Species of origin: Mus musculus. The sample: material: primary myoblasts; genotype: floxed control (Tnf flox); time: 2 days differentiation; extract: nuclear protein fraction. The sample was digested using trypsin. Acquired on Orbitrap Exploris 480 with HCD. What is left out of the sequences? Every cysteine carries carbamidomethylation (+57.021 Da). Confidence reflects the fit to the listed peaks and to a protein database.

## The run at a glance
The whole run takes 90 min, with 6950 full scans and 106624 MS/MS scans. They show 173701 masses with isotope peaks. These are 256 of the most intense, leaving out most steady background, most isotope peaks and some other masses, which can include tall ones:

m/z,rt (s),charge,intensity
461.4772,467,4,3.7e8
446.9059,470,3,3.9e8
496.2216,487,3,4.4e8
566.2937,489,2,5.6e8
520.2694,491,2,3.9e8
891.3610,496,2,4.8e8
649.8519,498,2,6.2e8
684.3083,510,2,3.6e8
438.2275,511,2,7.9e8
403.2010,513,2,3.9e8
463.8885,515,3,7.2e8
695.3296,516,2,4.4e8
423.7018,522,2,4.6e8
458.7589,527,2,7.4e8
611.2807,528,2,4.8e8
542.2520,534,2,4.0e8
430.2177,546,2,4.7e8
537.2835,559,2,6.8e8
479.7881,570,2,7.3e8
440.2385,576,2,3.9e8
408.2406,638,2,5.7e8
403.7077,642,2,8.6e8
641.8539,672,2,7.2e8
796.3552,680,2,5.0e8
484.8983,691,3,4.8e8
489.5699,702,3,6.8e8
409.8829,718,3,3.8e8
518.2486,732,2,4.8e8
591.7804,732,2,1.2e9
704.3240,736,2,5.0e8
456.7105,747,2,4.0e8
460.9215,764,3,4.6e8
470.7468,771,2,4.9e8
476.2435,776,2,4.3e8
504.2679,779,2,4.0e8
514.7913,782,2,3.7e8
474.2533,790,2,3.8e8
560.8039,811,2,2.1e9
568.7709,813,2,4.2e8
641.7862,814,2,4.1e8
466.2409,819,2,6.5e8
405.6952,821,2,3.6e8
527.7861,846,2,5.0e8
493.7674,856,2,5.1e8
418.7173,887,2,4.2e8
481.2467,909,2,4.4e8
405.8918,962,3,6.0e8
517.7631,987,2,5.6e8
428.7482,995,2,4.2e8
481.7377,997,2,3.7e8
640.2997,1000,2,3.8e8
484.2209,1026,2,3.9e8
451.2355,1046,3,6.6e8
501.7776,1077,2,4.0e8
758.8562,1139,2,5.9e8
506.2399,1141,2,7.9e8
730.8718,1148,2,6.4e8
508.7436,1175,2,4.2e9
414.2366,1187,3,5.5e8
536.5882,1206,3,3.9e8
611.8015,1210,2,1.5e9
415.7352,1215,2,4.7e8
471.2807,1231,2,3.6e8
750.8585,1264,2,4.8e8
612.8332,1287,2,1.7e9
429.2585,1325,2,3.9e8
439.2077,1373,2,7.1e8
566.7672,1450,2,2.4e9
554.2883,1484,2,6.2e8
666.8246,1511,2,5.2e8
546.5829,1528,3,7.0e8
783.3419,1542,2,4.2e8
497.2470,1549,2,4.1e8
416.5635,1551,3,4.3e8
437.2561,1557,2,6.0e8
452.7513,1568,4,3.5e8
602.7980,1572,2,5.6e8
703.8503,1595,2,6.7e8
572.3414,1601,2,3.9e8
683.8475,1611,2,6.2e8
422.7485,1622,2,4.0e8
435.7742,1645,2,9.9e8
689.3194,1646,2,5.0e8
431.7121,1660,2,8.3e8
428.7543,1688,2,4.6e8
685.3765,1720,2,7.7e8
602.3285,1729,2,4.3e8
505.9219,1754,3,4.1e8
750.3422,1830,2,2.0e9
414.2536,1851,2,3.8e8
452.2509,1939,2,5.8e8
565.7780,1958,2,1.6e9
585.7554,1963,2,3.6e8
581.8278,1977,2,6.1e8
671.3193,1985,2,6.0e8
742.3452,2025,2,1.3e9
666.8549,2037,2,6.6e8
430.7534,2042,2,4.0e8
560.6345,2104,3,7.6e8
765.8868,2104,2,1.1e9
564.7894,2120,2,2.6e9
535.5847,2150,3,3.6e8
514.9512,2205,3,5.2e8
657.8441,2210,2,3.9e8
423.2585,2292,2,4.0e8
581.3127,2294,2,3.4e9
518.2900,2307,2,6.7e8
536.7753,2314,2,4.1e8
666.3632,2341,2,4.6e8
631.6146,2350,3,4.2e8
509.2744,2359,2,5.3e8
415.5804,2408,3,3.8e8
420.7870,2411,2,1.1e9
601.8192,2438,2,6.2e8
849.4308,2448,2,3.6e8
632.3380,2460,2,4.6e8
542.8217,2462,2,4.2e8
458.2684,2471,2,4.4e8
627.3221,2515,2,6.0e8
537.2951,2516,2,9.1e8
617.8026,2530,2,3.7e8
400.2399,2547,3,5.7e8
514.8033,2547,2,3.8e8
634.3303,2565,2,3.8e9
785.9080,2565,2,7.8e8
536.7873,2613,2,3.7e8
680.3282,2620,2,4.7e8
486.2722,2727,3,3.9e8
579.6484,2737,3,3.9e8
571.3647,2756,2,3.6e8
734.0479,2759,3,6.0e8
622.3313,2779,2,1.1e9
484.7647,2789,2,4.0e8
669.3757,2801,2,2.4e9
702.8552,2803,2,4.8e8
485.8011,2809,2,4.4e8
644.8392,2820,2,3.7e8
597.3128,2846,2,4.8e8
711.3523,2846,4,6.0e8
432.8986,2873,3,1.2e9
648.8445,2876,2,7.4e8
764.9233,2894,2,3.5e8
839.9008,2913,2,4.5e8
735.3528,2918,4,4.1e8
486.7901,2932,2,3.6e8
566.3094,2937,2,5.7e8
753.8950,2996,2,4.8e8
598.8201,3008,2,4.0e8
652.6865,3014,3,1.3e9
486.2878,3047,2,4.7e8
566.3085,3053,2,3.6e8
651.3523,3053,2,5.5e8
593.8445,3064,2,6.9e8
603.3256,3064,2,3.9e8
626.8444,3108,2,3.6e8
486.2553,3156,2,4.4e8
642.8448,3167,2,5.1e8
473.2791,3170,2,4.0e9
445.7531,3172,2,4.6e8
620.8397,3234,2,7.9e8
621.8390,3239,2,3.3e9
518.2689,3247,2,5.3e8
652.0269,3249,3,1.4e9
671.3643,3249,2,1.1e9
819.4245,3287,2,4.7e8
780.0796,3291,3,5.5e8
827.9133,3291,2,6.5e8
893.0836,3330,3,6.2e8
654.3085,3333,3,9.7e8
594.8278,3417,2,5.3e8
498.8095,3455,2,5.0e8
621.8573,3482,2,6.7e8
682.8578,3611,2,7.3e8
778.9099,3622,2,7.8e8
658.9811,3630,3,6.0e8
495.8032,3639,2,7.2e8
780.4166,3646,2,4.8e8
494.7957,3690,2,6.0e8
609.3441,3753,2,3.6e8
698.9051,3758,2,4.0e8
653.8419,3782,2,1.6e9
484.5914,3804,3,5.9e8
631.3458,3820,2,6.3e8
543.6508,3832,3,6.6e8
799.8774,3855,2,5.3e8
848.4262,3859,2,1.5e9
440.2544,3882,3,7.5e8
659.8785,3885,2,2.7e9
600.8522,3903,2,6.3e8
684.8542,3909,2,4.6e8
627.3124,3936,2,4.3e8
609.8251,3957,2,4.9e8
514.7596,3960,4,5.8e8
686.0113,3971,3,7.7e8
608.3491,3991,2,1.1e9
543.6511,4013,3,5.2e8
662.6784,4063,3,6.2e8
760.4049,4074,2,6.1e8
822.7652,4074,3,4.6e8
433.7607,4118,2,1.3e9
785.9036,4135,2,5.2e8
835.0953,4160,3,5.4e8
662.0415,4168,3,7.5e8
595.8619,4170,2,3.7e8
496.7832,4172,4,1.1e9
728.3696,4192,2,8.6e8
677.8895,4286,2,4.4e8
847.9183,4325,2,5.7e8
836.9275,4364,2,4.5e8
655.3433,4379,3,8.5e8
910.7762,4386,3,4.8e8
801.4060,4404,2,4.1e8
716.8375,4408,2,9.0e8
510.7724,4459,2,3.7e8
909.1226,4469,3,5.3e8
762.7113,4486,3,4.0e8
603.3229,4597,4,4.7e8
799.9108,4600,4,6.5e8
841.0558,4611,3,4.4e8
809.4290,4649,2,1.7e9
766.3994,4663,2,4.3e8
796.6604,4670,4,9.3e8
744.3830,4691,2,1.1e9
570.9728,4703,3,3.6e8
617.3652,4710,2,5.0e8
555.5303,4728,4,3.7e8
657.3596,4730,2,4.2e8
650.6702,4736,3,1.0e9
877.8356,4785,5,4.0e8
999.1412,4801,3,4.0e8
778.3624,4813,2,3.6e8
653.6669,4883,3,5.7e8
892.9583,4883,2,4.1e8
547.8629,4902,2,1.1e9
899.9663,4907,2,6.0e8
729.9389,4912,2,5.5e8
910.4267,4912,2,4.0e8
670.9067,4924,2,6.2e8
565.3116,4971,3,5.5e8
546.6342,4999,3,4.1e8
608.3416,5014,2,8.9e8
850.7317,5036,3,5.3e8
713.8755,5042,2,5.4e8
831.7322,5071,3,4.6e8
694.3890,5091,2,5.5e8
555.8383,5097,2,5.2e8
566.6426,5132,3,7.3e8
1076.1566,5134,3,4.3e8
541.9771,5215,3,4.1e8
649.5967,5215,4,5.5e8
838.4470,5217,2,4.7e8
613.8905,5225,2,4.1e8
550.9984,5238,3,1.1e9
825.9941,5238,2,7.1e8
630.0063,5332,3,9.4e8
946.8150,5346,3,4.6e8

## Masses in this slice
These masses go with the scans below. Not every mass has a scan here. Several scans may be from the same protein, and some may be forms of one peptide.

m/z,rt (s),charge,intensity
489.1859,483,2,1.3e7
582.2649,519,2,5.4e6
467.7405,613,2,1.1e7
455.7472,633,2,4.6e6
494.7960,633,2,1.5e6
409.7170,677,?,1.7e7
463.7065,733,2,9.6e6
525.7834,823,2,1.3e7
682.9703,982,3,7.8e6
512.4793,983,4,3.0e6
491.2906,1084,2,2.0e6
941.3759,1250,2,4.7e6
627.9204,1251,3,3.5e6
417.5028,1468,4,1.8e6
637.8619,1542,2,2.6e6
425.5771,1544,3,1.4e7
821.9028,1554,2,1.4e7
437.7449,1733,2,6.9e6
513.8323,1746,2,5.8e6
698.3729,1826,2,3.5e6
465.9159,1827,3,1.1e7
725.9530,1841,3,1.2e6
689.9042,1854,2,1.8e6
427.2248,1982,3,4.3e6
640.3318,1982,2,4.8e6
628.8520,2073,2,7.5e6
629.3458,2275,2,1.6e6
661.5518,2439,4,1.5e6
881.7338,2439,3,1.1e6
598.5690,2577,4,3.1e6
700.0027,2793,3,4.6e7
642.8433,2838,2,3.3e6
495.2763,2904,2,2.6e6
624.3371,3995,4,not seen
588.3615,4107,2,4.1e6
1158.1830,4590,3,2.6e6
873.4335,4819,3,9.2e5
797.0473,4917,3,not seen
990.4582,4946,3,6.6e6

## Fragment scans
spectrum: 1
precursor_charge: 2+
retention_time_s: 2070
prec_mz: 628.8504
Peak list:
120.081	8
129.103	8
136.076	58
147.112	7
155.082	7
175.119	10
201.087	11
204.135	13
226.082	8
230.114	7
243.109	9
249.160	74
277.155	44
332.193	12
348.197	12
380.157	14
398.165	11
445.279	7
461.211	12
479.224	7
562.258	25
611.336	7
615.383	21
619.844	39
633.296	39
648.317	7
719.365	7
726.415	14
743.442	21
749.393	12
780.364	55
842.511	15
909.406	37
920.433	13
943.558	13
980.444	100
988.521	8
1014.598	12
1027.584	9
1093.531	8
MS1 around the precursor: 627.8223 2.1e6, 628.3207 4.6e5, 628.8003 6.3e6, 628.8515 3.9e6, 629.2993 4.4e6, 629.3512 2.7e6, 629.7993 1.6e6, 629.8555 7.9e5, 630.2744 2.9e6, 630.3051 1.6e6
Putative peptide: QNATVQGLIQGK (near certain)
Ion assignments: 129.103: y1-H2O | 147.112: y1 | 204.135: y2 | 226.082: b2-NH3 | 243.109: b2 | 332.193: y3 | 398.165: b4-NH3 | 445.279: y4 | 615.383: y6 | 619.844: p-H2O 2+ | 726.415: y7-NH3 | 743.442: y7 | 842.511: y8 | 943.558: y9 | 1014.598: y10
Another precursor seems to contribute: YLAEFATGNDR (2+, m/z 628.80): 175.119: y1 | 277.155: b2 | 461.211: y4 | 562.258: y5 | 633.296: y6 | 780.364: y7 | 909.406: y8 | 980.444: y9 | 1093.531: y10

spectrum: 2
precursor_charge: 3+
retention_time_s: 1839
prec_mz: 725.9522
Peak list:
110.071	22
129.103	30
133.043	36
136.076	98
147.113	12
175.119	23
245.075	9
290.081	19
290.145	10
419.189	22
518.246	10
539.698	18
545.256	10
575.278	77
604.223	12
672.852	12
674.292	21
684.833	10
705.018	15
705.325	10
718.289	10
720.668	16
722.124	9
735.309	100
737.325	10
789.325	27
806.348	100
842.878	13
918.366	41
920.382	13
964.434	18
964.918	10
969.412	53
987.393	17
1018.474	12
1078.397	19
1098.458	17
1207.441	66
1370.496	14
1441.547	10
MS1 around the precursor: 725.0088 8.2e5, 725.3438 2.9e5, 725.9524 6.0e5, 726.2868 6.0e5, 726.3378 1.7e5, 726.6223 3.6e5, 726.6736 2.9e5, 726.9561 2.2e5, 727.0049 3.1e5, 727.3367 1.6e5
Putative peptide: DCRLEDECEYACGVEDR (near certain)
Ion assignments: 133.043: Imm-C(cam) | 136.076: Imm-Y | 175.119: y1 | 245.075: int(ED) | 290.081: int(EC) | 290.145: y2 | 419.189: y3 | 539.698: b8 2+ | 545.256: b4 | 575.278: y5 | 604.223: b9 2+ | 674.292: b5 | 718.289: y6-NH3 | 735.309: y6 | 789.325: b6 | 806.348: y7 | 918.366: b7 | 969.412: y8 | 1078.397: b8 | 1098.458: y9 | 1207.441: b9 | 1370.496: b10 | 1441.547: b11

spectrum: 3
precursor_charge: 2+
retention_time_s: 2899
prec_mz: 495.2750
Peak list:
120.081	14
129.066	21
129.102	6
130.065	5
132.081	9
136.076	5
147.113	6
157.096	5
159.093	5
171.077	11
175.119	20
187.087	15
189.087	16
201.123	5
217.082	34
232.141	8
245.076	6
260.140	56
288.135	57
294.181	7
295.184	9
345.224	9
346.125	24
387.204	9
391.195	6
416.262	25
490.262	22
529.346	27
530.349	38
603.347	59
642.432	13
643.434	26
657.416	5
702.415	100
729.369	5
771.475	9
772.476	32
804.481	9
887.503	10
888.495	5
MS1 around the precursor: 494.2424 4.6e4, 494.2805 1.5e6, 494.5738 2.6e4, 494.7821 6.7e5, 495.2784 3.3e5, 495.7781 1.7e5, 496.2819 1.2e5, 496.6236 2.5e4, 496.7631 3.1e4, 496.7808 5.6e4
Putative peptide: TWVLVTDR (near certain)
Ion assignments: 159.093: Imm-W | 175.119: y1 | 189.087: int(TD-CO) | 201.123: int(VT) | 217.082: int(TD) | 260.140: a2 | 288.135: b2 | 387.204: b3 | 391.195: y3 | 490.262: y4 | 603.347: y5 | 702.415: y6 | 888.495: y7

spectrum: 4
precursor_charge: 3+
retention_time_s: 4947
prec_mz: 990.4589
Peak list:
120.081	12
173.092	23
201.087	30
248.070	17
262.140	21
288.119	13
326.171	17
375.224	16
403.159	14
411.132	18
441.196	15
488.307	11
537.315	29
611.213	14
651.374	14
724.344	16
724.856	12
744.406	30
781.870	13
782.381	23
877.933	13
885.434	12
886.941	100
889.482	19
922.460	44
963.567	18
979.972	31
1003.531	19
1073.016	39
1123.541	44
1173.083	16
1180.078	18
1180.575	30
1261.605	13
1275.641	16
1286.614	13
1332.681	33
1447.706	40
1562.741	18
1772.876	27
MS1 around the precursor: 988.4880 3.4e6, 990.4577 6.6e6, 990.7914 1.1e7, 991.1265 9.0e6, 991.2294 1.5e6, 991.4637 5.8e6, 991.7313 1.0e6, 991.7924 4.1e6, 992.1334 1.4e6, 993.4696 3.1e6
Putative peptide: AESCYLTWDAPLDN[+0.9840]GGSEITHYIIDK (near certain)
Ion assignments: 173.092: a2 | 201.087: b2 | 248.070: int(SC) | 262.140: y2 | 288.119: b3 | 326.171: int(PLD) | 375.224: y3 | 403.159: int(TWD) | 411.132: int(SCY) | 441.196: int(PLDN[+0.9840]) | 488.307: y4 | 611.213: b5 | 651.374: y5 | 781.870: y14 2+ | 877.933: y16-H2O 2+ | 886.941: y16 2+ | 889.482: y7 | 922.460: y17 2+ | 979.972: y18 2+ | 1073.016: y19 2+ | 1123.541: y20 2+ | 1180.078: y21 2+ | 1180.575: y21 2+ M+1 | 1261.605: y22 2+ | 1332.681: y12 | 1447.706: y13 | 1562.741: y14 | 1772.876: y16

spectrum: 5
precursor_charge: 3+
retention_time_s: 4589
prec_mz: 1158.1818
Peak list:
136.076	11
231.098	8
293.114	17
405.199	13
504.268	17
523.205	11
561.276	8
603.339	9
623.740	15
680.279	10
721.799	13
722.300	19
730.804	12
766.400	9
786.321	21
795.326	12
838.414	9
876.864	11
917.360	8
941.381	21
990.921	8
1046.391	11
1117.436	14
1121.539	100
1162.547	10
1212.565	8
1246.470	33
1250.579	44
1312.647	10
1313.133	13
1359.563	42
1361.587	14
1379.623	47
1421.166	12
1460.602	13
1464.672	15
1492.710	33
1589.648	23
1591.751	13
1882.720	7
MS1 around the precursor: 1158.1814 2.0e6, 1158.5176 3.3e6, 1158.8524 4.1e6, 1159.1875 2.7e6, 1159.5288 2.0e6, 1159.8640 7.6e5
Putative peptide: EEERDEEEAEITEYEVLEEPEEYVVEEK (near certain)
Ion assignments: 136.076: Imm-Y | 231.098: a2 | 293.114: int(EY) | 405.199: y3 | 504.268: y4 | 523.205: int(TEYE) | 561.276: y9 2+ | 603.339: y5 | 623.740: b10 2+ | 680.279: b11 2+ | 721.799: b12-H2O 2+ | 722.300: b12-NH3 2+ | 730.804: b12 2+ | 766.400: y6 | 786.321: b13-H2O 2+ | 795.326: b13 2+ | 876.864: b14 2+ | 917.360: b7 | 941.381: b15 2+ | 990.921: b16 2+ | 1046.391: b8 | 1117.436: b9 | 1121.539: y9 | 1246.470: b10 | 1250.579: y10 | 1359.563: b11 | 1379.623: y11 | 1460.602: b12 | 1492.710: y12 | 1589.648: b13

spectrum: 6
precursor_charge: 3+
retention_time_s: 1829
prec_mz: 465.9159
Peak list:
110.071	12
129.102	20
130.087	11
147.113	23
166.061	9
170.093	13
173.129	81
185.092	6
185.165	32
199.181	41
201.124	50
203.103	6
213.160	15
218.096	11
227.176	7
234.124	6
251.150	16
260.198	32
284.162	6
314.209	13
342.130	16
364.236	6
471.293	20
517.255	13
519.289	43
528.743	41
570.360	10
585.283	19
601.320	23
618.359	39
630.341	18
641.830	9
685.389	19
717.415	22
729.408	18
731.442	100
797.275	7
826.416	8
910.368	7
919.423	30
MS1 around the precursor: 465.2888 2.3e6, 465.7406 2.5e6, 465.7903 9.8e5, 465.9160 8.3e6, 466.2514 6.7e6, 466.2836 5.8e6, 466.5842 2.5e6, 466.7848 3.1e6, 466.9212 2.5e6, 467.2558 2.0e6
Putative peptide: LIIHGCTPEDIK (near certain)
Ion assignments: 110.071: Imm-H | 129.102: y1-H2O | 130.087: y1-NH3 | 147.113: y1 | 199.181: a2 | 227.176: b2 | 260.198: y2 | 342.130: int(PED) | 364.236: int(IIH) | 528.743: y9 2+ | 585.283: y10 2+ | 601.320: y5 | 641.830: y11 2+ | 919.423: y8

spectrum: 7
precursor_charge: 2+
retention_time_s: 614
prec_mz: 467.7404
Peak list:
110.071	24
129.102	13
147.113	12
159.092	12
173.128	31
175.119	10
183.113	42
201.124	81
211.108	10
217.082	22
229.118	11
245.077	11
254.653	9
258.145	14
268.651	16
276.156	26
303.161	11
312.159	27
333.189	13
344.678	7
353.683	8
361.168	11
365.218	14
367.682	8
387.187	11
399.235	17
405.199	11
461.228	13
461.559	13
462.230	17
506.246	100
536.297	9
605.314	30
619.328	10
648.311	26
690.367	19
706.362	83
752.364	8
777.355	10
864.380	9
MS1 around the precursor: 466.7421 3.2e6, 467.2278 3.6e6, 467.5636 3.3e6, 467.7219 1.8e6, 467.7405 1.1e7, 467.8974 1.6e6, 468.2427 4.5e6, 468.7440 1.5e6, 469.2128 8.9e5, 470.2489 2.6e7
Putative peptide: EVTVTEEK (near certain)
Ion assignments: 129.102: y1-H2O | 147.113: y1 | 201.124: a2 | 211.108: b2-H2O | 229.118: b2 | 258.145: y2-H2O | 276.156: y2 | 303.161: y5 2+ | 312.159: b3-H2O | 344.678: y6-H2O 2+ | 353.683: y6 2+ | 387.187: y3-H2O | 405.199: y3 | 506.246: y4 | 605.314: y5 | 706.362: y6
Another precursor seems to contribute: RLEHSEWESAR (3+, m/z 467.23): 175.119: y1 | 333.189: y3 | 399.235: b3 | 462.230: y4 | 536.297: b4 | 648.311: y5 | 752.364: b6 | 777.355: y6 | 864.380: y7

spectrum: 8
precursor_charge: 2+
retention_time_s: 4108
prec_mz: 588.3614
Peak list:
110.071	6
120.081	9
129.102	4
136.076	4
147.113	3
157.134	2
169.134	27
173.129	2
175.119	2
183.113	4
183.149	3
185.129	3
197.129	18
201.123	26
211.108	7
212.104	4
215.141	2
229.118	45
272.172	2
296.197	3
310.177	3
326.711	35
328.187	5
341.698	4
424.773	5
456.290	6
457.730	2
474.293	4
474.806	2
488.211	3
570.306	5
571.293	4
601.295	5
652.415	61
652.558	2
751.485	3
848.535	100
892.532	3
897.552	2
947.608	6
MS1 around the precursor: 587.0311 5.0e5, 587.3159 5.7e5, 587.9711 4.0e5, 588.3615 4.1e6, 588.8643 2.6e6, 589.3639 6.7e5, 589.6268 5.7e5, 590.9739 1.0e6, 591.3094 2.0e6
Putative peptide: EVVPVPVALPR (near certain)
Ion assignments: 157.134: int(AL-CO) | 169.134: int(VP-CO) | 175.119: y1 | 185.129: int(AL) | 197.129: int(VP) | 201.123: a2 | 211.108: b2-H2O | 229.118: b2 | 272.172: y2 | 296.197: int(VVP) | 310.177: b3-H2O | 326.711: y6 2+ | 328.187: b3 | 424.773: y8 2+ | 456.290: y4 | 652.415: y6 | 751.485: y7 | 848.535: y8 | 947.608: y9

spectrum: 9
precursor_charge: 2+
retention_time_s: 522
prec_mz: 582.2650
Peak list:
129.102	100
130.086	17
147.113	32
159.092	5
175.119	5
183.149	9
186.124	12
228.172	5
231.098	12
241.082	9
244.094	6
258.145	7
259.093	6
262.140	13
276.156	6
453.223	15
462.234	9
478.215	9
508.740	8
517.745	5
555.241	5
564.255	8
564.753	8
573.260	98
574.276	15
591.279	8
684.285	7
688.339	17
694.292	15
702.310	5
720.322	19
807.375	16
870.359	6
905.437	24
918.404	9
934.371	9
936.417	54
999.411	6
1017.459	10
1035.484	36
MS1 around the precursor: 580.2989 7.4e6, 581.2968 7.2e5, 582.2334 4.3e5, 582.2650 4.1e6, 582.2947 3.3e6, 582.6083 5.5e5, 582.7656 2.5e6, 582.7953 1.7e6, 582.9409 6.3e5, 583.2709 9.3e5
Putative peptide: EEGKEEWEK (near certain)
Ion assignments: 129.102: y1-H2O | 130.086: y1-NH3 | 147.113: y1 | 159.092: Imm-W | 186.124: int(GK) | 231.098: a2 | 241.082: b2-H2O | 258.145: y2-H2O | 259.093: b2 | 276.156: y2 | 453.223: y7 2+ | 462.234: y3 | 508.740: y8-H2O 2+ | 517.745: y8 2+ | 555.241: b5-H2O | 591.279: y4 | 684.285: b6-H2O | 702.310: y5-H2O | 720.322: y5 | 870.359: b7-H2O | 905.437: y7 | 999.411: b8-H2O | 1017.459: y8-NH3

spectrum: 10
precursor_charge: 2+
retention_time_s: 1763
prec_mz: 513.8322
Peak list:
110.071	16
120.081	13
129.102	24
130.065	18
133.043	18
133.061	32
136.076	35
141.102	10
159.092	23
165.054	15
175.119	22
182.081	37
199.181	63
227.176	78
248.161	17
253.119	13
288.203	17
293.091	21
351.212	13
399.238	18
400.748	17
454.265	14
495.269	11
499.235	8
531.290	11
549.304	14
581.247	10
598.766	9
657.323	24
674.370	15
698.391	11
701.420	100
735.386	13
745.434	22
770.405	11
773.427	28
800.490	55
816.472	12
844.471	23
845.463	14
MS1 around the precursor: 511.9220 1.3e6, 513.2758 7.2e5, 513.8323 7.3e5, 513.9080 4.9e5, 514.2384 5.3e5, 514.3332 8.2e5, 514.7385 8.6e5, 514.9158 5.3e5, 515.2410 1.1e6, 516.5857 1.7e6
Putative peptide: IIVPLKDTK (very likely)
Ion assignments: 129.102: y1-H2O | 199.181: a2 | 227.176: b2 | 248.161: y2 | 351.212: y6 2+ | 400.748: y7 2+ | 454.265: int(PLKD) | 701.420: y6 | 800.490: y7

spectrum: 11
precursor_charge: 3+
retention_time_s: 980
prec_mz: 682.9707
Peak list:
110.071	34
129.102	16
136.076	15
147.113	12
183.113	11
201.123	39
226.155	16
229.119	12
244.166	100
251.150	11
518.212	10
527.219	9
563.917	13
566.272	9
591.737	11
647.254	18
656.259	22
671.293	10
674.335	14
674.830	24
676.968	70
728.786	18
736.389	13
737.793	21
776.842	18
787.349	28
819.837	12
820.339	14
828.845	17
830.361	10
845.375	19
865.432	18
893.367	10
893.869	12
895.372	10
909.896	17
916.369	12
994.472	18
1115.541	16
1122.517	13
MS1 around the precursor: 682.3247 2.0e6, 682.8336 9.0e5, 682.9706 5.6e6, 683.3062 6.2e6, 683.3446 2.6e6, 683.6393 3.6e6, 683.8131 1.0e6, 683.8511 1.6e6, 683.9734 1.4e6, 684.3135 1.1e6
Putative peptide: EVEHYEEHEEYVTEPK (near certain)
Ion assignments: 110.071: Imm-H | 129.102: y1-H2O | 136.076: Imm-Y | 147.113: y1 | 201.123: a2 | 226.155: y2-H2O | 229.119: b2 | 244.166: y2 | 518.212: b8-H2O 2+ | 527.219: b8 2+ | 563.917: y13 3+ | 566.272: y9 2+ | 591.737: b9 2+ | 647.254: b10-H2O 2+ | 656.259: b10 2+ | 676.968: p-H2O 3+ | 728.786: b11-H2O 2+ | 736.389: y6 | 737.793: b11 2+ | 776.842: y12 2+ | 828.845: b13-H2O 2+ | 845.375: y13 2+ | 865.432: y7 | 893.367: b14-H2O 2+ | 893.869: b14-H2O 2+ M+1 | 909.896: y14 2+ | 916.369: b7 | 994.472: y8

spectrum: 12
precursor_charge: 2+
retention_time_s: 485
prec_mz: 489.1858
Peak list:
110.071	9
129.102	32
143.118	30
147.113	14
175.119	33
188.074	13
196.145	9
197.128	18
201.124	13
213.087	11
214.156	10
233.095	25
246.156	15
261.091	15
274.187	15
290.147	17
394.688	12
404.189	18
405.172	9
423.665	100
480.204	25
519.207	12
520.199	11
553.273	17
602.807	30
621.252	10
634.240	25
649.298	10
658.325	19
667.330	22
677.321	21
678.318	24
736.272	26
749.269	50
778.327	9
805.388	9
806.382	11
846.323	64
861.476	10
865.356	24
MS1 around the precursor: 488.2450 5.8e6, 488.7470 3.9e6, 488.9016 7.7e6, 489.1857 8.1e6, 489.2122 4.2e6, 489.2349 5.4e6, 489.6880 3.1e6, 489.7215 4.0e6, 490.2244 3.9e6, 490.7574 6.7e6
Putative peptide: MPDDDGGDR (near certain)
Ion assignments: 175.119: y1 | 290.147: y2 | 404.189: y4 | 423.665: y8 2+ | 634.240: y6 | 749.269: y7 | 846.323: y8

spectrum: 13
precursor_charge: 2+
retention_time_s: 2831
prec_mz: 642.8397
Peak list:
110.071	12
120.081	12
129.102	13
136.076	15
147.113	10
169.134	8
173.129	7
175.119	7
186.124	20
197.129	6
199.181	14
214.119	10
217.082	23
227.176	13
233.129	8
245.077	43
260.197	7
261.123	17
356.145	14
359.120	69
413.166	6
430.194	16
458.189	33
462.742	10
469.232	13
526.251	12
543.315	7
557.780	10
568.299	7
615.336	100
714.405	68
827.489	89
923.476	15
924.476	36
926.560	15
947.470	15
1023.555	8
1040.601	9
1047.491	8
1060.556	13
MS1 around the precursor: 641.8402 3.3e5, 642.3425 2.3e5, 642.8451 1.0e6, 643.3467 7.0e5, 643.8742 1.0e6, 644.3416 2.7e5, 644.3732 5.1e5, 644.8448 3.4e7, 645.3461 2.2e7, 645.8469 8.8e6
Putative peptide: DENVIVPEEIK (near certain)
Ion assignments: 129.102: y1-H2O | 147.113: y1 | 169.134: int(VP-CO) | 186.124: int(NV-CO) | 197.129: int(VP) | 214.119: int(NV) | 217.082: a2 | 245.077: b2 | 260.197: y2 | 356.145: int(PEE) | 359.120: b3 | 430.194: a4 | 458.189: b4 | 469.232: int(PEEI) | 615.336: y5 | 714.405: y6 | 827.489: y7 | 926.560: y8 | 1040.601: y9

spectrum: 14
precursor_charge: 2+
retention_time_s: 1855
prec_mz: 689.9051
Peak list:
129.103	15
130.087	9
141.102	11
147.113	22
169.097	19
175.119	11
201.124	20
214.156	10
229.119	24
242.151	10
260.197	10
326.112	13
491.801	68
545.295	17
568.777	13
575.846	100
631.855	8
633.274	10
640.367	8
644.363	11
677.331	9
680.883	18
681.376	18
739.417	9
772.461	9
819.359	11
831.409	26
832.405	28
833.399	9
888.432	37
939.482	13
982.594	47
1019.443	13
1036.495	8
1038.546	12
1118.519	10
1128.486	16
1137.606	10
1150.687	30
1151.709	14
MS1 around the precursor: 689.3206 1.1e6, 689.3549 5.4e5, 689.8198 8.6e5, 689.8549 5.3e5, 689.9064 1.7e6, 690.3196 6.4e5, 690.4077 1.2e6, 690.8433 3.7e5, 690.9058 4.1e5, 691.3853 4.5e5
Putative peptide: VEPAPLKVPTAEK (near certain)
Ion assignments: 129.103: y1-H2O | 130.087: y1-NH3 | 141.102: int(PA-CO) | 147.113: y1 | 169.097: int(PA) | 201.124: a2 | 229.119: b2 | 491.801: y9 2+ | 545.295: y5 | 575.846: y11 2+ | 631.855: y12-NH3 2+ | 640.367: y12 2+ | 644.363: y6 | 772.461: y7 | 982.594: y9 | 1150.687: y11

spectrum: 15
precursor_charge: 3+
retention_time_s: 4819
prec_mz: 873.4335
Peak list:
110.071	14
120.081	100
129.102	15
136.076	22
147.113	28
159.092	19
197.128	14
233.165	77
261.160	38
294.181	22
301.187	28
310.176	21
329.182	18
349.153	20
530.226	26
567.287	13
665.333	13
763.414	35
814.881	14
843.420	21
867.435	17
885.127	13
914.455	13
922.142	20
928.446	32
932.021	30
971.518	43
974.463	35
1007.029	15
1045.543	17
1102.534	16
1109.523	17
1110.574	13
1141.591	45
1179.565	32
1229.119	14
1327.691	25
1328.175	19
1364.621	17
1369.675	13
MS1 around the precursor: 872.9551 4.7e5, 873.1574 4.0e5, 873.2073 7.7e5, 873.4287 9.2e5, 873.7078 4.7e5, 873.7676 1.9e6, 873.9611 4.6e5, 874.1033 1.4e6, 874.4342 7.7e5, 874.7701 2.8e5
Putative peptide: EREN[+0.9840]AVFTVELSHDNIPVSWFK (likely)
Ion assignments: 110.071: Imm-H | 120.081: Imm-F | 129.102: y1-H2O | 147.113: y1 | 159.092: Imm-W | 294.181: y2 | 530.226: b4 | 567.287: y4 | 665.333: y11 2+ | 763.414: y6 | 814.881: b14 2+ | 867.435: p-H2O 3+ | 928.446: b16 2+

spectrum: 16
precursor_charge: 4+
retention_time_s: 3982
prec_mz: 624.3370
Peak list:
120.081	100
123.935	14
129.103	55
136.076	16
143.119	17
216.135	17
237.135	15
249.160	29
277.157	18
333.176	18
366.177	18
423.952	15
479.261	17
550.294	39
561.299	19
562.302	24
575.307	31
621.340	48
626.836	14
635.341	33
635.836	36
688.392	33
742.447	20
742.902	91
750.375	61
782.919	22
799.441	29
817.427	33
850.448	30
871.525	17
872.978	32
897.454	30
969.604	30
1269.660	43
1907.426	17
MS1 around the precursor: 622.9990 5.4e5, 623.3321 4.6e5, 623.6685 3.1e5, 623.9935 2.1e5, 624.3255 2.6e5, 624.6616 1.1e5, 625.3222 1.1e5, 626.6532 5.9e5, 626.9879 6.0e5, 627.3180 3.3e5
Putative peptide: VHELAAEFISKPQNLEILEGEK (near certain)
Ion assignments: 120.081: Imm-F | 129.103: y1-H2O | 216.135: int(SK) | 237.135: b2 | 333.176: y3 | 366.177: b3 | 479.261: b4 | 550.294: b5 | 575.307: y5 | 621.340: b6 | 626.836: y11-NH3 2+ | 635.341: y11 2+ | 688.392: y6 | 742.902: y13 2+ | 750.375: b7 | 782.919: b14 2+ | 799.441: y14 2+ | 817.427: y7 | 872.978: y15 2+ | 897.454: b8 | 1269.660: y11

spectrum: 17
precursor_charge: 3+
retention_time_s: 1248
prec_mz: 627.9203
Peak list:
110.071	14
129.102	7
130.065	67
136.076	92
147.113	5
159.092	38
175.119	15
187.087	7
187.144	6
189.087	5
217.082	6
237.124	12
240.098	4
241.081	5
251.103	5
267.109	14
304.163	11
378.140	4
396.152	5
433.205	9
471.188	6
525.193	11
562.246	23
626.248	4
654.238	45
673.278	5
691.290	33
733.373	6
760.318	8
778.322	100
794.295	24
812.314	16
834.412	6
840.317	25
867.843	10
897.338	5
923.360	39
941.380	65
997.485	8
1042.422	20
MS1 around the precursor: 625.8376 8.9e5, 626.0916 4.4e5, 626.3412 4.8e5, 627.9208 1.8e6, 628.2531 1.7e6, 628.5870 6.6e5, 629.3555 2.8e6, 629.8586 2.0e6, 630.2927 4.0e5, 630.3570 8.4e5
Putative peptide: HEEEEWTYSEEEER (near certain)
Ion assignments: 110.071: Imm-H | 136.076: Imm-Y | 159.092: Imm-W | 175.119: y1 | 189.087: int(SE-CO) | 217.082: int(SE) | 251.103: int(YS) | 267.109: b2 | 304.163: y2 | 378.140: b3-H2O | 396.152: b3 | 433.205: y3 | 471.188: b7 2+ | 525.193: b4 | 562.246: y4 | 654.238: b5 | 673.278: y5-H2O | 691.290: y5 | 760.318: y6-H2O | 778.322: y6 | 840.317: b6 | 923.360: b7-H2O | 941.380: p 2+

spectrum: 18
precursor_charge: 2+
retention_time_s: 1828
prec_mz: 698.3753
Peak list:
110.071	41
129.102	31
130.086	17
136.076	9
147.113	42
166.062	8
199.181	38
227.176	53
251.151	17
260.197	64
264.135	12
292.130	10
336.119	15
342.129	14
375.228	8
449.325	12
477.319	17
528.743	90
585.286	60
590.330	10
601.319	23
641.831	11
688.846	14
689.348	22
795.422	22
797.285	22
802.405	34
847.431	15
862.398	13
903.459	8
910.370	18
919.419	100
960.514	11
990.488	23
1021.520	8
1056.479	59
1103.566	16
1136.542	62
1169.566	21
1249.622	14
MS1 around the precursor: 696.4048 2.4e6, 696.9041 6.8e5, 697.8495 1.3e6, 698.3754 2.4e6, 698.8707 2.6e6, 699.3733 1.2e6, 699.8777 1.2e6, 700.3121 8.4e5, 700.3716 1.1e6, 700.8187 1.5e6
The same neutral mass as scan 6, at another charge and at about the same time. The peaks in common include that scan's b2, y1, y2, y5, y8, y9 2+, y10 2+ and y11 2+.
Putative peptide: LIIHGCTPEDIK (very likely)
Ion assignments: 110.071: Imm-H | 129.102: y1-H2O | 130.086: y1-NH3 | 147.113: y1 | 199.181: a2 | 227.176: b2 | 251.151: int(IH) | 260.197: y2 | 342.129: int(PED) | 375.228: y3 | 449.325: a4 | 477.319: b4 | 528.743: y9 2+ | 585.286: y10 2+ | 601.319: y5 | 641.831: y11 2+ | 795.422: b7 | 862.398: y7 | 919.419: y8 | 1021.520: b9 | 1056.479: y9 | 1136.542: b10 | 1169.566: y10 | 1249.622: b11

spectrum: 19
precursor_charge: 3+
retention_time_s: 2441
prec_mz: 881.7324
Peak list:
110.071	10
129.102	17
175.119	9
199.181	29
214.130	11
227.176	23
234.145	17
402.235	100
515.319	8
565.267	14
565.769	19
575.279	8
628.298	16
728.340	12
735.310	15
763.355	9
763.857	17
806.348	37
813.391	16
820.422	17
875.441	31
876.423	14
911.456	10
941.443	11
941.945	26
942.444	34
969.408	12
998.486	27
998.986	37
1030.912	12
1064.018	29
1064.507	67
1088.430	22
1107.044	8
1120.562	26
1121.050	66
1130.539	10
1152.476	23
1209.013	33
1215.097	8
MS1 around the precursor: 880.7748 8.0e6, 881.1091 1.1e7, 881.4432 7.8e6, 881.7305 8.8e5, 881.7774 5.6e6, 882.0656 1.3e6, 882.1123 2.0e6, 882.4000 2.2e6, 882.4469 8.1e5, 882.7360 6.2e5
Compared with scan 2, this peptide measures about 467.34 Da heavier. Recurring here: that scan's y1, y5, y6, y7 and y8.
Putative peptide: LIIKDCRLEDECEYACGVEDR (very likely)
Ion assignments: 175.119: y1 | 199.181: a2 | 227.176: b2 | 575.279: y5 | 735.310: y6 | 806.348: y7 | 969.408: y8 | 1030.912: y16 2+ | 1088.430: y17 2+ | 1152.476: y18 2+ | 1209.013: y19 2+

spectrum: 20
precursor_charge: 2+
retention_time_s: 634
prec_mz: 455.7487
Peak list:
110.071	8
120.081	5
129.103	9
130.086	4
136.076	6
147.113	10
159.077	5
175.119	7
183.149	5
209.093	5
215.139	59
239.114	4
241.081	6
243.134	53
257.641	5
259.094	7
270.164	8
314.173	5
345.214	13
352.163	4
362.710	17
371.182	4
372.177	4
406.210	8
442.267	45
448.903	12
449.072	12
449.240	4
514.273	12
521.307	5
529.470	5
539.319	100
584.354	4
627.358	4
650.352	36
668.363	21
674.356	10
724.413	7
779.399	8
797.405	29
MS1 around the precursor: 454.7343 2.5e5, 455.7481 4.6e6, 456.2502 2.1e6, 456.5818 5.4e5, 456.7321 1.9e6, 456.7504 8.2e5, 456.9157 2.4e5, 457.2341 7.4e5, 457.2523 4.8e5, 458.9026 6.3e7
Putative peptide: IEEPPPTK (near certain)
Ion assignments: 129.103: y1-H2O | 130.086: y1-NH3 | 147.113: y1 | 215.139: a2 | 241.081: int(EE-H2O) | 243.134: b2 | 259.094: int(EE) | 270.164: y5 2+ | 345.214: y3 | 372.177: b3 | 442.267: y4 | 521.307: y5-H2O | 539.319: y5 | 650.352: y6-H2O | 668.363: y6 | 779.399: y7-H2O | 797.405: y7

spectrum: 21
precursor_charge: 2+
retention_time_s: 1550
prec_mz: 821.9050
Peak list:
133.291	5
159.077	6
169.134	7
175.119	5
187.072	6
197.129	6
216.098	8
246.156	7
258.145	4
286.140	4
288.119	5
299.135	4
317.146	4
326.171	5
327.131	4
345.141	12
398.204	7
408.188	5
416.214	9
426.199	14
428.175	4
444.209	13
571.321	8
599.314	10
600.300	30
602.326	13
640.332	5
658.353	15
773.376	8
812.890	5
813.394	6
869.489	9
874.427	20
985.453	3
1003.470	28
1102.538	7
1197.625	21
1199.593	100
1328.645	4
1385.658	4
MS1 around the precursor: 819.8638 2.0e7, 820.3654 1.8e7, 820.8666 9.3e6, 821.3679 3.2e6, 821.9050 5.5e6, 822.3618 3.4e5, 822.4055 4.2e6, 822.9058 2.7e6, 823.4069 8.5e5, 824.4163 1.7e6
Putative peptide: VGTGEPVETDSPVEAR (near certain)
Ion assignments: 159.077: int(GT) | 169.134: int(PV-CO) | 175.119: y1 | 187.072: int(GE) | 197.129: int(PV) | 216.098: int(GTG) | 246.156: y2 | 258.145: b3 | 288.119: int(TGE) | 326.171: int(EPV) | 345.141: int(GTGE) | 416.214: a5 | 426.199: b5-H2O | 444.209: b5 | 571.321: y5 | 600.300: y11 2+ | 640.332: b7 | 658.353: y6 | 773.376: y7 | 812.890: p-H2O 2+ | 813.394: p-NH3 2+ | 874.427: y8 | 985.453: b10 | 1003.470: y9 | 1102.538: y10 | 1199.593: y11 | 1328.645: y12 | 1385.658: y13

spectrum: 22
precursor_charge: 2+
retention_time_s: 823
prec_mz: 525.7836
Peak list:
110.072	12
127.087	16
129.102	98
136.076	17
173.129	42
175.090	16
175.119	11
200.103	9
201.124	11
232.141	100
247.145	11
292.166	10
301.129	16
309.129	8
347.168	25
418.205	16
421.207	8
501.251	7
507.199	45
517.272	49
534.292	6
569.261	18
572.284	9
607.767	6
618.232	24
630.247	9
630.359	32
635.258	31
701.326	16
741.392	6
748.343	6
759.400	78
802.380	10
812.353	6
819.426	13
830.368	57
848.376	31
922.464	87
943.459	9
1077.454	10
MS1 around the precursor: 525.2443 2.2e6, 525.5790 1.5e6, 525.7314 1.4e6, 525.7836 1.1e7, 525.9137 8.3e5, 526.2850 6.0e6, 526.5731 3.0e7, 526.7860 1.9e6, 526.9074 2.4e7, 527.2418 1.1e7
Putative peptide: KYEIVADGR (near certain)
Ion assignments: 136.076: Imm-Y | 175.119: y1 | 232.141: y2 | 292.166: b2 | 347.168: y3 | 418.205: y4 | 421.207: b3 | 517.272: y5 | 534.292: b4 | 630.359: y6 | 741.392: y7-H2O | 759.400: y7 | 819.426: b7 | 922.464: y8

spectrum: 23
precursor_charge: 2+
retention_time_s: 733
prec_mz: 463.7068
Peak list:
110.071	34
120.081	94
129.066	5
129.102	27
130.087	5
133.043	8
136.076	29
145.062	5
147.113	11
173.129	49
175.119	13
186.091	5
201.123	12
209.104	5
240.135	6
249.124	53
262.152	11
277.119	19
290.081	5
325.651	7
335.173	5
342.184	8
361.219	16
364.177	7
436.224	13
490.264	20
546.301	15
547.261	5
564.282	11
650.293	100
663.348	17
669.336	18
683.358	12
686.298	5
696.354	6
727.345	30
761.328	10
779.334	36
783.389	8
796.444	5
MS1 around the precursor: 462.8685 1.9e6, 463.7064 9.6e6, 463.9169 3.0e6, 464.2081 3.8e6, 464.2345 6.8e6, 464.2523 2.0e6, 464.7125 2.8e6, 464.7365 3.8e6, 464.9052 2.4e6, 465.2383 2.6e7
Putative peptide: FECEVSR (near certain)
Ion assignments: 120.081: Imm-F | 133.043: Imm-C(cam) | 175.119: y1 | 249.124: a2 | 262.152: y2 | 277.119: b2 | 290.081: int(EC) | 325.651: y5 2+ | 361.219: y3 | 490.264: y4 | 650.293: y5 | 761.328: y6-H2O | 779.334: y6

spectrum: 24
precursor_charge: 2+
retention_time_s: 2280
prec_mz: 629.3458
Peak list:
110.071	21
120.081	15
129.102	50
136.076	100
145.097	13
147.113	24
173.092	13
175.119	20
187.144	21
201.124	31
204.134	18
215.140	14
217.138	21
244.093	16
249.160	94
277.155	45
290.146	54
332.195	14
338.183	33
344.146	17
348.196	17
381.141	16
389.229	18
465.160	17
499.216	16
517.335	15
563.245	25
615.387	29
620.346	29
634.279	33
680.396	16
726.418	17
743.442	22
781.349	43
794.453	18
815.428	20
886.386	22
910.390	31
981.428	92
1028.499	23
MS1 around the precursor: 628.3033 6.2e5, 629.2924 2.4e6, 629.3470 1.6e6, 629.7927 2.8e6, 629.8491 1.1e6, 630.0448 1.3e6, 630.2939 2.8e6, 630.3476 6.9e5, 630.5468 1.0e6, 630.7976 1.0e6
Relative to scan 1, the neutral mass is about 0.99 Da heavier. The peaks in common include scan 1's y1, y2, y3, y6 and y7. Moved by the same mass: that scan's b2 to 244.093.
Putative peptide: QN[+0.9840]ATVQGLIQGK (likely)
Ion assignments: 129.102: y1-H2O | 147.113: y1 | 204.134: y2 | 244.093: b2 | 332.195: y3 | 615.387: y6 | 726.418: y7-NH3 | 743.442: y7

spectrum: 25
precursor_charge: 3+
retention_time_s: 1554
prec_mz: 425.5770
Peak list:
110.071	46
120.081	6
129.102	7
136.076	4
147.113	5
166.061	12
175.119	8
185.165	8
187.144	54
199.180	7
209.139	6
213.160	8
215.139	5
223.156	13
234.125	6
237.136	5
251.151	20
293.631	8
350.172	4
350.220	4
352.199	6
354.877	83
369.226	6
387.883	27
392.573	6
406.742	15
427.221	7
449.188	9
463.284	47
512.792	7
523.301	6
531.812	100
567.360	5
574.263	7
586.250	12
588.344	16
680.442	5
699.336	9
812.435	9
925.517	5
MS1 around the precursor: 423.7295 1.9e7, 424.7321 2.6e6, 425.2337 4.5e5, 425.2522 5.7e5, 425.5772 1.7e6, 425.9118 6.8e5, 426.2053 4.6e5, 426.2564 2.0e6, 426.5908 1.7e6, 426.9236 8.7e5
Putative peptide: IHVLILHNCR (near certain)
Ion assignments: 110.071: Imm-H | 175.119: y1 | 223.156: a2 | 251.151: b2 | 293.631: y4 2+ | 350.172: y5 2+ | 350.220: b3 | 387.883: y9 3+ | 449.188: y3 | 512.792: y8 2+ | 586.250: y4 | 699.336: y5 | 925.517: y7

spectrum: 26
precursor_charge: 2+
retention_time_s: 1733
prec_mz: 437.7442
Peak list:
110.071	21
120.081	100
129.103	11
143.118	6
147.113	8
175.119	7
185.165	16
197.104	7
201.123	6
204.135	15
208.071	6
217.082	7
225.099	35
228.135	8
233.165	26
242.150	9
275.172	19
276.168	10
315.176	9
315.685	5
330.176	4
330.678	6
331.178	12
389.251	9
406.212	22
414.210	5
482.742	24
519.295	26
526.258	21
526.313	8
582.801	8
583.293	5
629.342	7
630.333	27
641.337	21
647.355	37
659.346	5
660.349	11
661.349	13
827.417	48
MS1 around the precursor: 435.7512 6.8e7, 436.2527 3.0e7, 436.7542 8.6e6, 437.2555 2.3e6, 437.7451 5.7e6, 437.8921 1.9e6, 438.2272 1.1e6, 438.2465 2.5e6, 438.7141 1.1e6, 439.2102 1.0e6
Putative peptide: GGIQIMAGK (near certain)
Ion assignments: 129.103: y1-H2O | 147.113: y1 | 204.135: y2 | 228.135: b3 | 275.172: y3 | 406.212: y4 | 519.295: y5 | 583.293: b6-NH3 | 630.333: y6-NH3 | 647.355: y6
Another precursor seems to contribute: FLSHWDHITR (3+, m/z 437.89): 175.119: y1 | 276.168: y2 | 389.251: y3 | 526.313: y4 | 641.337: y5 | 827.417: y6

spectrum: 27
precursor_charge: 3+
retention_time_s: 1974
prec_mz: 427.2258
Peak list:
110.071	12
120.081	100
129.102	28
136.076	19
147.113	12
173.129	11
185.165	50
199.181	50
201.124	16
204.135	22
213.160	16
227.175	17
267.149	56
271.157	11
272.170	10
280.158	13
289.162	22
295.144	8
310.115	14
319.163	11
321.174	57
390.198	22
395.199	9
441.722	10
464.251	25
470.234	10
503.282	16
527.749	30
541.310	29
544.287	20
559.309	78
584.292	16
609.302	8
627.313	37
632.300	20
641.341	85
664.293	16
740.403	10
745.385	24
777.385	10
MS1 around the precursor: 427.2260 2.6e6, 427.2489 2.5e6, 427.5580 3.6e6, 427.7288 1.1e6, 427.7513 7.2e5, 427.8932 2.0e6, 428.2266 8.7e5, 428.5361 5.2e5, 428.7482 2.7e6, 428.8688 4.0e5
Putative peptide: ASDKFDIIADGK (very likely)
Ion assignments: 120.081: Imm-F | 129.102: y1-H2O | 147.113: y1 | 204.135: y2 | 319.163: y3 | 390.198: y4 | 503.282: y5 | 664.293: b6

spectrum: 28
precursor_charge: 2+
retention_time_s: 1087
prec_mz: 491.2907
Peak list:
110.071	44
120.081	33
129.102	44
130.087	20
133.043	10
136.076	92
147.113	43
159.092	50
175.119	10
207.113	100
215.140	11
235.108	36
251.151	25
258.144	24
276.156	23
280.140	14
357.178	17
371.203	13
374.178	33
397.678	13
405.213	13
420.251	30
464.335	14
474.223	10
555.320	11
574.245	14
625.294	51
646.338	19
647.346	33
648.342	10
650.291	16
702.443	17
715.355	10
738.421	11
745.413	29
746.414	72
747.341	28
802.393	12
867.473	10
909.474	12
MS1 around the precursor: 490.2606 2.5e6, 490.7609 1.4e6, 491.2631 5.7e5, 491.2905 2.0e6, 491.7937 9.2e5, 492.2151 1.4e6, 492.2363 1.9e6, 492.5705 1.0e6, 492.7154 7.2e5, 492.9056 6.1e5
Putative peptide: AAHLTVIEK (near certain)
Ion assignments: 110.071: Imm-H | 129.102: y1-H2O | 130.087: y1-NH3 | 147.113: y1 | 258.144: y2-H2O | 276.156: y2 | 280.140: b3 | 420.251: y7 2+ | 702.443: y6

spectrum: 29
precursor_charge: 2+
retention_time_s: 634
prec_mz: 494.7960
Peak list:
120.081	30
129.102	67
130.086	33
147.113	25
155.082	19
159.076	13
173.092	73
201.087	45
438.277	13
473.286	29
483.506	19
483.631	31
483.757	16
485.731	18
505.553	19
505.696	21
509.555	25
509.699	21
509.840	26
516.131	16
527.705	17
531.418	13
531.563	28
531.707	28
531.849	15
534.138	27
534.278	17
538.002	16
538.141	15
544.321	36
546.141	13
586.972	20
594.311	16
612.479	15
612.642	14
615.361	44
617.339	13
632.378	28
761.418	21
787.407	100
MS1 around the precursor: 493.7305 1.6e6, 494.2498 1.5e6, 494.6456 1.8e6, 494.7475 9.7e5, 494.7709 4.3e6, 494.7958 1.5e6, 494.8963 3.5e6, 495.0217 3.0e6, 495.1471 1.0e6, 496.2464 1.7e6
Putative peptide: KVEPPPPPK (near certain)
Ion assignments: 129.102: y1-H2O | 130.086: y1-NH3 | 147.113: y1 | 438.277: y4 | 615.361: y6-NH3 | 632.378: y6 | 761.418: y7

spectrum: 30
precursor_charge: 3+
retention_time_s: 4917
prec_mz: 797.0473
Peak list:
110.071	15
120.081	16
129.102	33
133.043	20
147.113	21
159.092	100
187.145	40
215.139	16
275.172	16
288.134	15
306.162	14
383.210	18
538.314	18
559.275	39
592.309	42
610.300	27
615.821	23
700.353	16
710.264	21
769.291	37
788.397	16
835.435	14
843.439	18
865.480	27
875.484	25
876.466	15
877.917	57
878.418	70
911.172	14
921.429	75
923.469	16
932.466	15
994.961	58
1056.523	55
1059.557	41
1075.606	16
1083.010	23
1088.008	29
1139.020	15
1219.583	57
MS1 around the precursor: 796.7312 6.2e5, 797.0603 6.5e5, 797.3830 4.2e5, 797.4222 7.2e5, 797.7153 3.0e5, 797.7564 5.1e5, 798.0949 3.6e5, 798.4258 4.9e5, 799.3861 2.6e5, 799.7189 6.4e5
Putative peptide: LTWFSPEDDGGSPITNYVIQK and a sodium ion in place of a proton (+21.982 Da), position not fixed by the fragments (toss-up)
Ion assignments: 120.081: Imm-F | 129.102: y1-H2O | 147.113: y1 | 159.092: Imm-W | 187.145: a2 | 215.139: b2 | 275.172: y2 | 288.134: int(TW) | 383.210: b3-H2O | 538.314: y9 2+ | 865.480: y7 | 877.917: y16 2+ | 878.418: y16 2+ M+1 | 921.429: y17 2+ | 994.961: y18 2+ | 1075.606: y9 | 1088.008: y19 2+

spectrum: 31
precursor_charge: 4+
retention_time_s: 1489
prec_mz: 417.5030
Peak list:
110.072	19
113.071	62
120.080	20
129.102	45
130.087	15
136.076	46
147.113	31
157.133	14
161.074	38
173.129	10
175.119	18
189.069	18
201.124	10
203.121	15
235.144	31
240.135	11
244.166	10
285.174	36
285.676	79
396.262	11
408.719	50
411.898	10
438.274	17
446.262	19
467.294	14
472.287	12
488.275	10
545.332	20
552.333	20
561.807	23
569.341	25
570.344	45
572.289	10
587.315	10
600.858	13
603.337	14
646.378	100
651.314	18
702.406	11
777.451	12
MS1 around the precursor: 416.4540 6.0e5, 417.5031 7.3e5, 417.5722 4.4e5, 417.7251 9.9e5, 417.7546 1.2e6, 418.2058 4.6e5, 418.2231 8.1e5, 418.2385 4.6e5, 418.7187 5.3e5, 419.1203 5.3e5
Putative peptide: KVPAAPPTKPEIPPPK (very likely)
Ion assignments: 129.102: y1-H2O | 130.087: y1-NH3 | 147.113: y1 | 244.166: y2 | 396.262: b4 | 438.274: y4 | 467.294: b5 | 552.333: y10 2+ | 600.858: y11 2+ | 777.451: y7

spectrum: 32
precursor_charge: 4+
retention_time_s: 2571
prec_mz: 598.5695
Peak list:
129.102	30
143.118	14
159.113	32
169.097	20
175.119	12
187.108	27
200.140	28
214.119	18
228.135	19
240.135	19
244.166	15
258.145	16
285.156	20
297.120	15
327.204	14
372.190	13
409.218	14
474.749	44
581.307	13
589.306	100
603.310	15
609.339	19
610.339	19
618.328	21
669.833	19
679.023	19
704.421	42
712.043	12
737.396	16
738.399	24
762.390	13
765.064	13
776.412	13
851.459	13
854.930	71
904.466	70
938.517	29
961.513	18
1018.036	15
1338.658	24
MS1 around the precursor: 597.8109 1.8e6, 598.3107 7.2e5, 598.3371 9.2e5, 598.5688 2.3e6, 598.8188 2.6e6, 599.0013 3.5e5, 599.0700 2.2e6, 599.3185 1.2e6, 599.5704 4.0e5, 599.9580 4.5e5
Putative peptide: VSAVNIVGQGKPSFCTKPITCK (very likely)
Ion assignments: 129.102: y1-H2O | 159.113: a2 | 169.097: b2-H2O | 187.108: b2 | 200.140: int(NI-CO) | 214.119: int(VN) | 228.135: int(NI) | 240.135: b3-H2O | 258.145: b3 | 285.156: int(AVN) | 327.204: int(VNI) | 372.190: int(SAVN) | 603.310: y16 3+ | 610.339: b13-H2O 2+ | 618.328: y5 | 669.833: y11 2+ | 679.023: y18 3+ | 712.043: y19 3+ | 762.390: y13 2+ | 851.459: b9-NH3 | 854.930: y15 2+ | 904.466: y16 2+ | 1018.036: y18 2+ | 1338.658: y11

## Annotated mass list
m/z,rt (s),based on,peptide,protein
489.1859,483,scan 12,MPDDDGGDR,Ttn
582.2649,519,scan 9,EEGKEEWEK,Ttn
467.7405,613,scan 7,EVTVTEEK,Ttn
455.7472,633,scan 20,IEEPPPTK,Ttn
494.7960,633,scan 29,KVEPPPPPK,Ttn
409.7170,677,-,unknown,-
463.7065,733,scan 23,FECEVSR,Ttn
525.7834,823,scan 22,KYEIVADGR,Ttn
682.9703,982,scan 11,EVEHYEEHEEYVTEPK,Ttn
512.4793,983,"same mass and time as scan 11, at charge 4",EVEHYEEHEEYVTEPK,Ttn
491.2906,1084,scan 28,AAHLTVIEK,Ttn
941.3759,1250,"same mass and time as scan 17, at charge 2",HEEEEWTYSEEEER,Ttn
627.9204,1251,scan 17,HEEEEWTYSEEEER,Ttn
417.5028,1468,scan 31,KVPAAPPTKPEIPPPK,Ttn
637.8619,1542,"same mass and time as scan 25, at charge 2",IHVLILHNCR,Ttn
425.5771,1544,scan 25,IHVLILHNCR,Ttn
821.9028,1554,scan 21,VGTGEPVETDSPVEAR,Ttn
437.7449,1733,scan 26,GGIQIMAGK,Ttn
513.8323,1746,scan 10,IIVPLKDTK,Ttn
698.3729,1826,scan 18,LIIHGCTPEDIK,Ttn
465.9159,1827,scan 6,LIIHGCTPEDIK,Ttn
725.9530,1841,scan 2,DCRLEDECEYACGVEDR,Ttn
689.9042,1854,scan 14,VEPAPLKVPTAEK,Ttn
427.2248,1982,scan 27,ASDKFDIIADGK,Ttn
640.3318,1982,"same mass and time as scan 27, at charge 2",ASDKFDIIADGK,Ttn
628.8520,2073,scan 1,QNATVQGLIQGK,Ttn
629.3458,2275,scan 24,QN[+0.9840]ATVQGLIQGK (uncertain),"Ttn, if the peptide is right"
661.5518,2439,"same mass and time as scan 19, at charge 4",LIIKDCRLEDECEYACGVEDR,Ttn
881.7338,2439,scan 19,LIIKDCRLEDECEYACGVEDR,Ttn
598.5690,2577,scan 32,VSAVNIVGQGKPSFCTKPITCK,Ttn
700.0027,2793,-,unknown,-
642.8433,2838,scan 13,DENVIVPEEIK,Ttn
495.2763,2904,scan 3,TWVLVTDR,Ttn
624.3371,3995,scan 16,VHELAAEFISKPQNLEILEGEK,Ttn
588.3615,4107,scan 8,EVVPVPVALPR,Ttn
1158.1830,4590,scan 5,EEERDEEEAEITEYEVLEEPEEYVVEEK,Ttn
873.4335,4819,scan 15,EREN[+0.9840]AVFTVELSHDNIPVSWFK (uncertain),"Ttn, if the peptide is right"
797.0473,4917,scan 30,"LTWFSPEDDGGSPITNYVIQK and a sodium ion in place of a proton (+21.982 Da), position not fixed by the fragments (only a guess)","Ttn, if the peptide is right"
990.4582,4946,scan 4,AESCYLTWDAPLDN[+0.9840]GGSEITHYIIDK,Ttn

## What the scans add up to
- Scans 1, 2, 3, 4, 5, 6, 7, 8, 9, 10, 11, 12, 13, 14, 16, 17, 18, 19, 20, 21, 22, 23, 25, 26, 27, 28, 29, 31 and 32: 28 peptides of Titin (Ttn, A2ASS6). These scans cover residues 10369-10382, 10390-10417, 10447-10454, 10592-10599, 10649-10664, 10997-11007, 11106-11114, 11884-11899, 12709-12721, 13315-13326, 13648-13654, 13949-13958, 14118-14126, 14130-14141, 14336-14357, 14420-14428, 14431-14439, 14668-14688, 14924-14931, 14959-14974, 16505-16515, 16901-16909, 17300-17325, 17723-17731, 18250-18258, 18462-18473 and 18580-18601 of its 35213 residues. Scans 15, 24 and 30 may belong here too.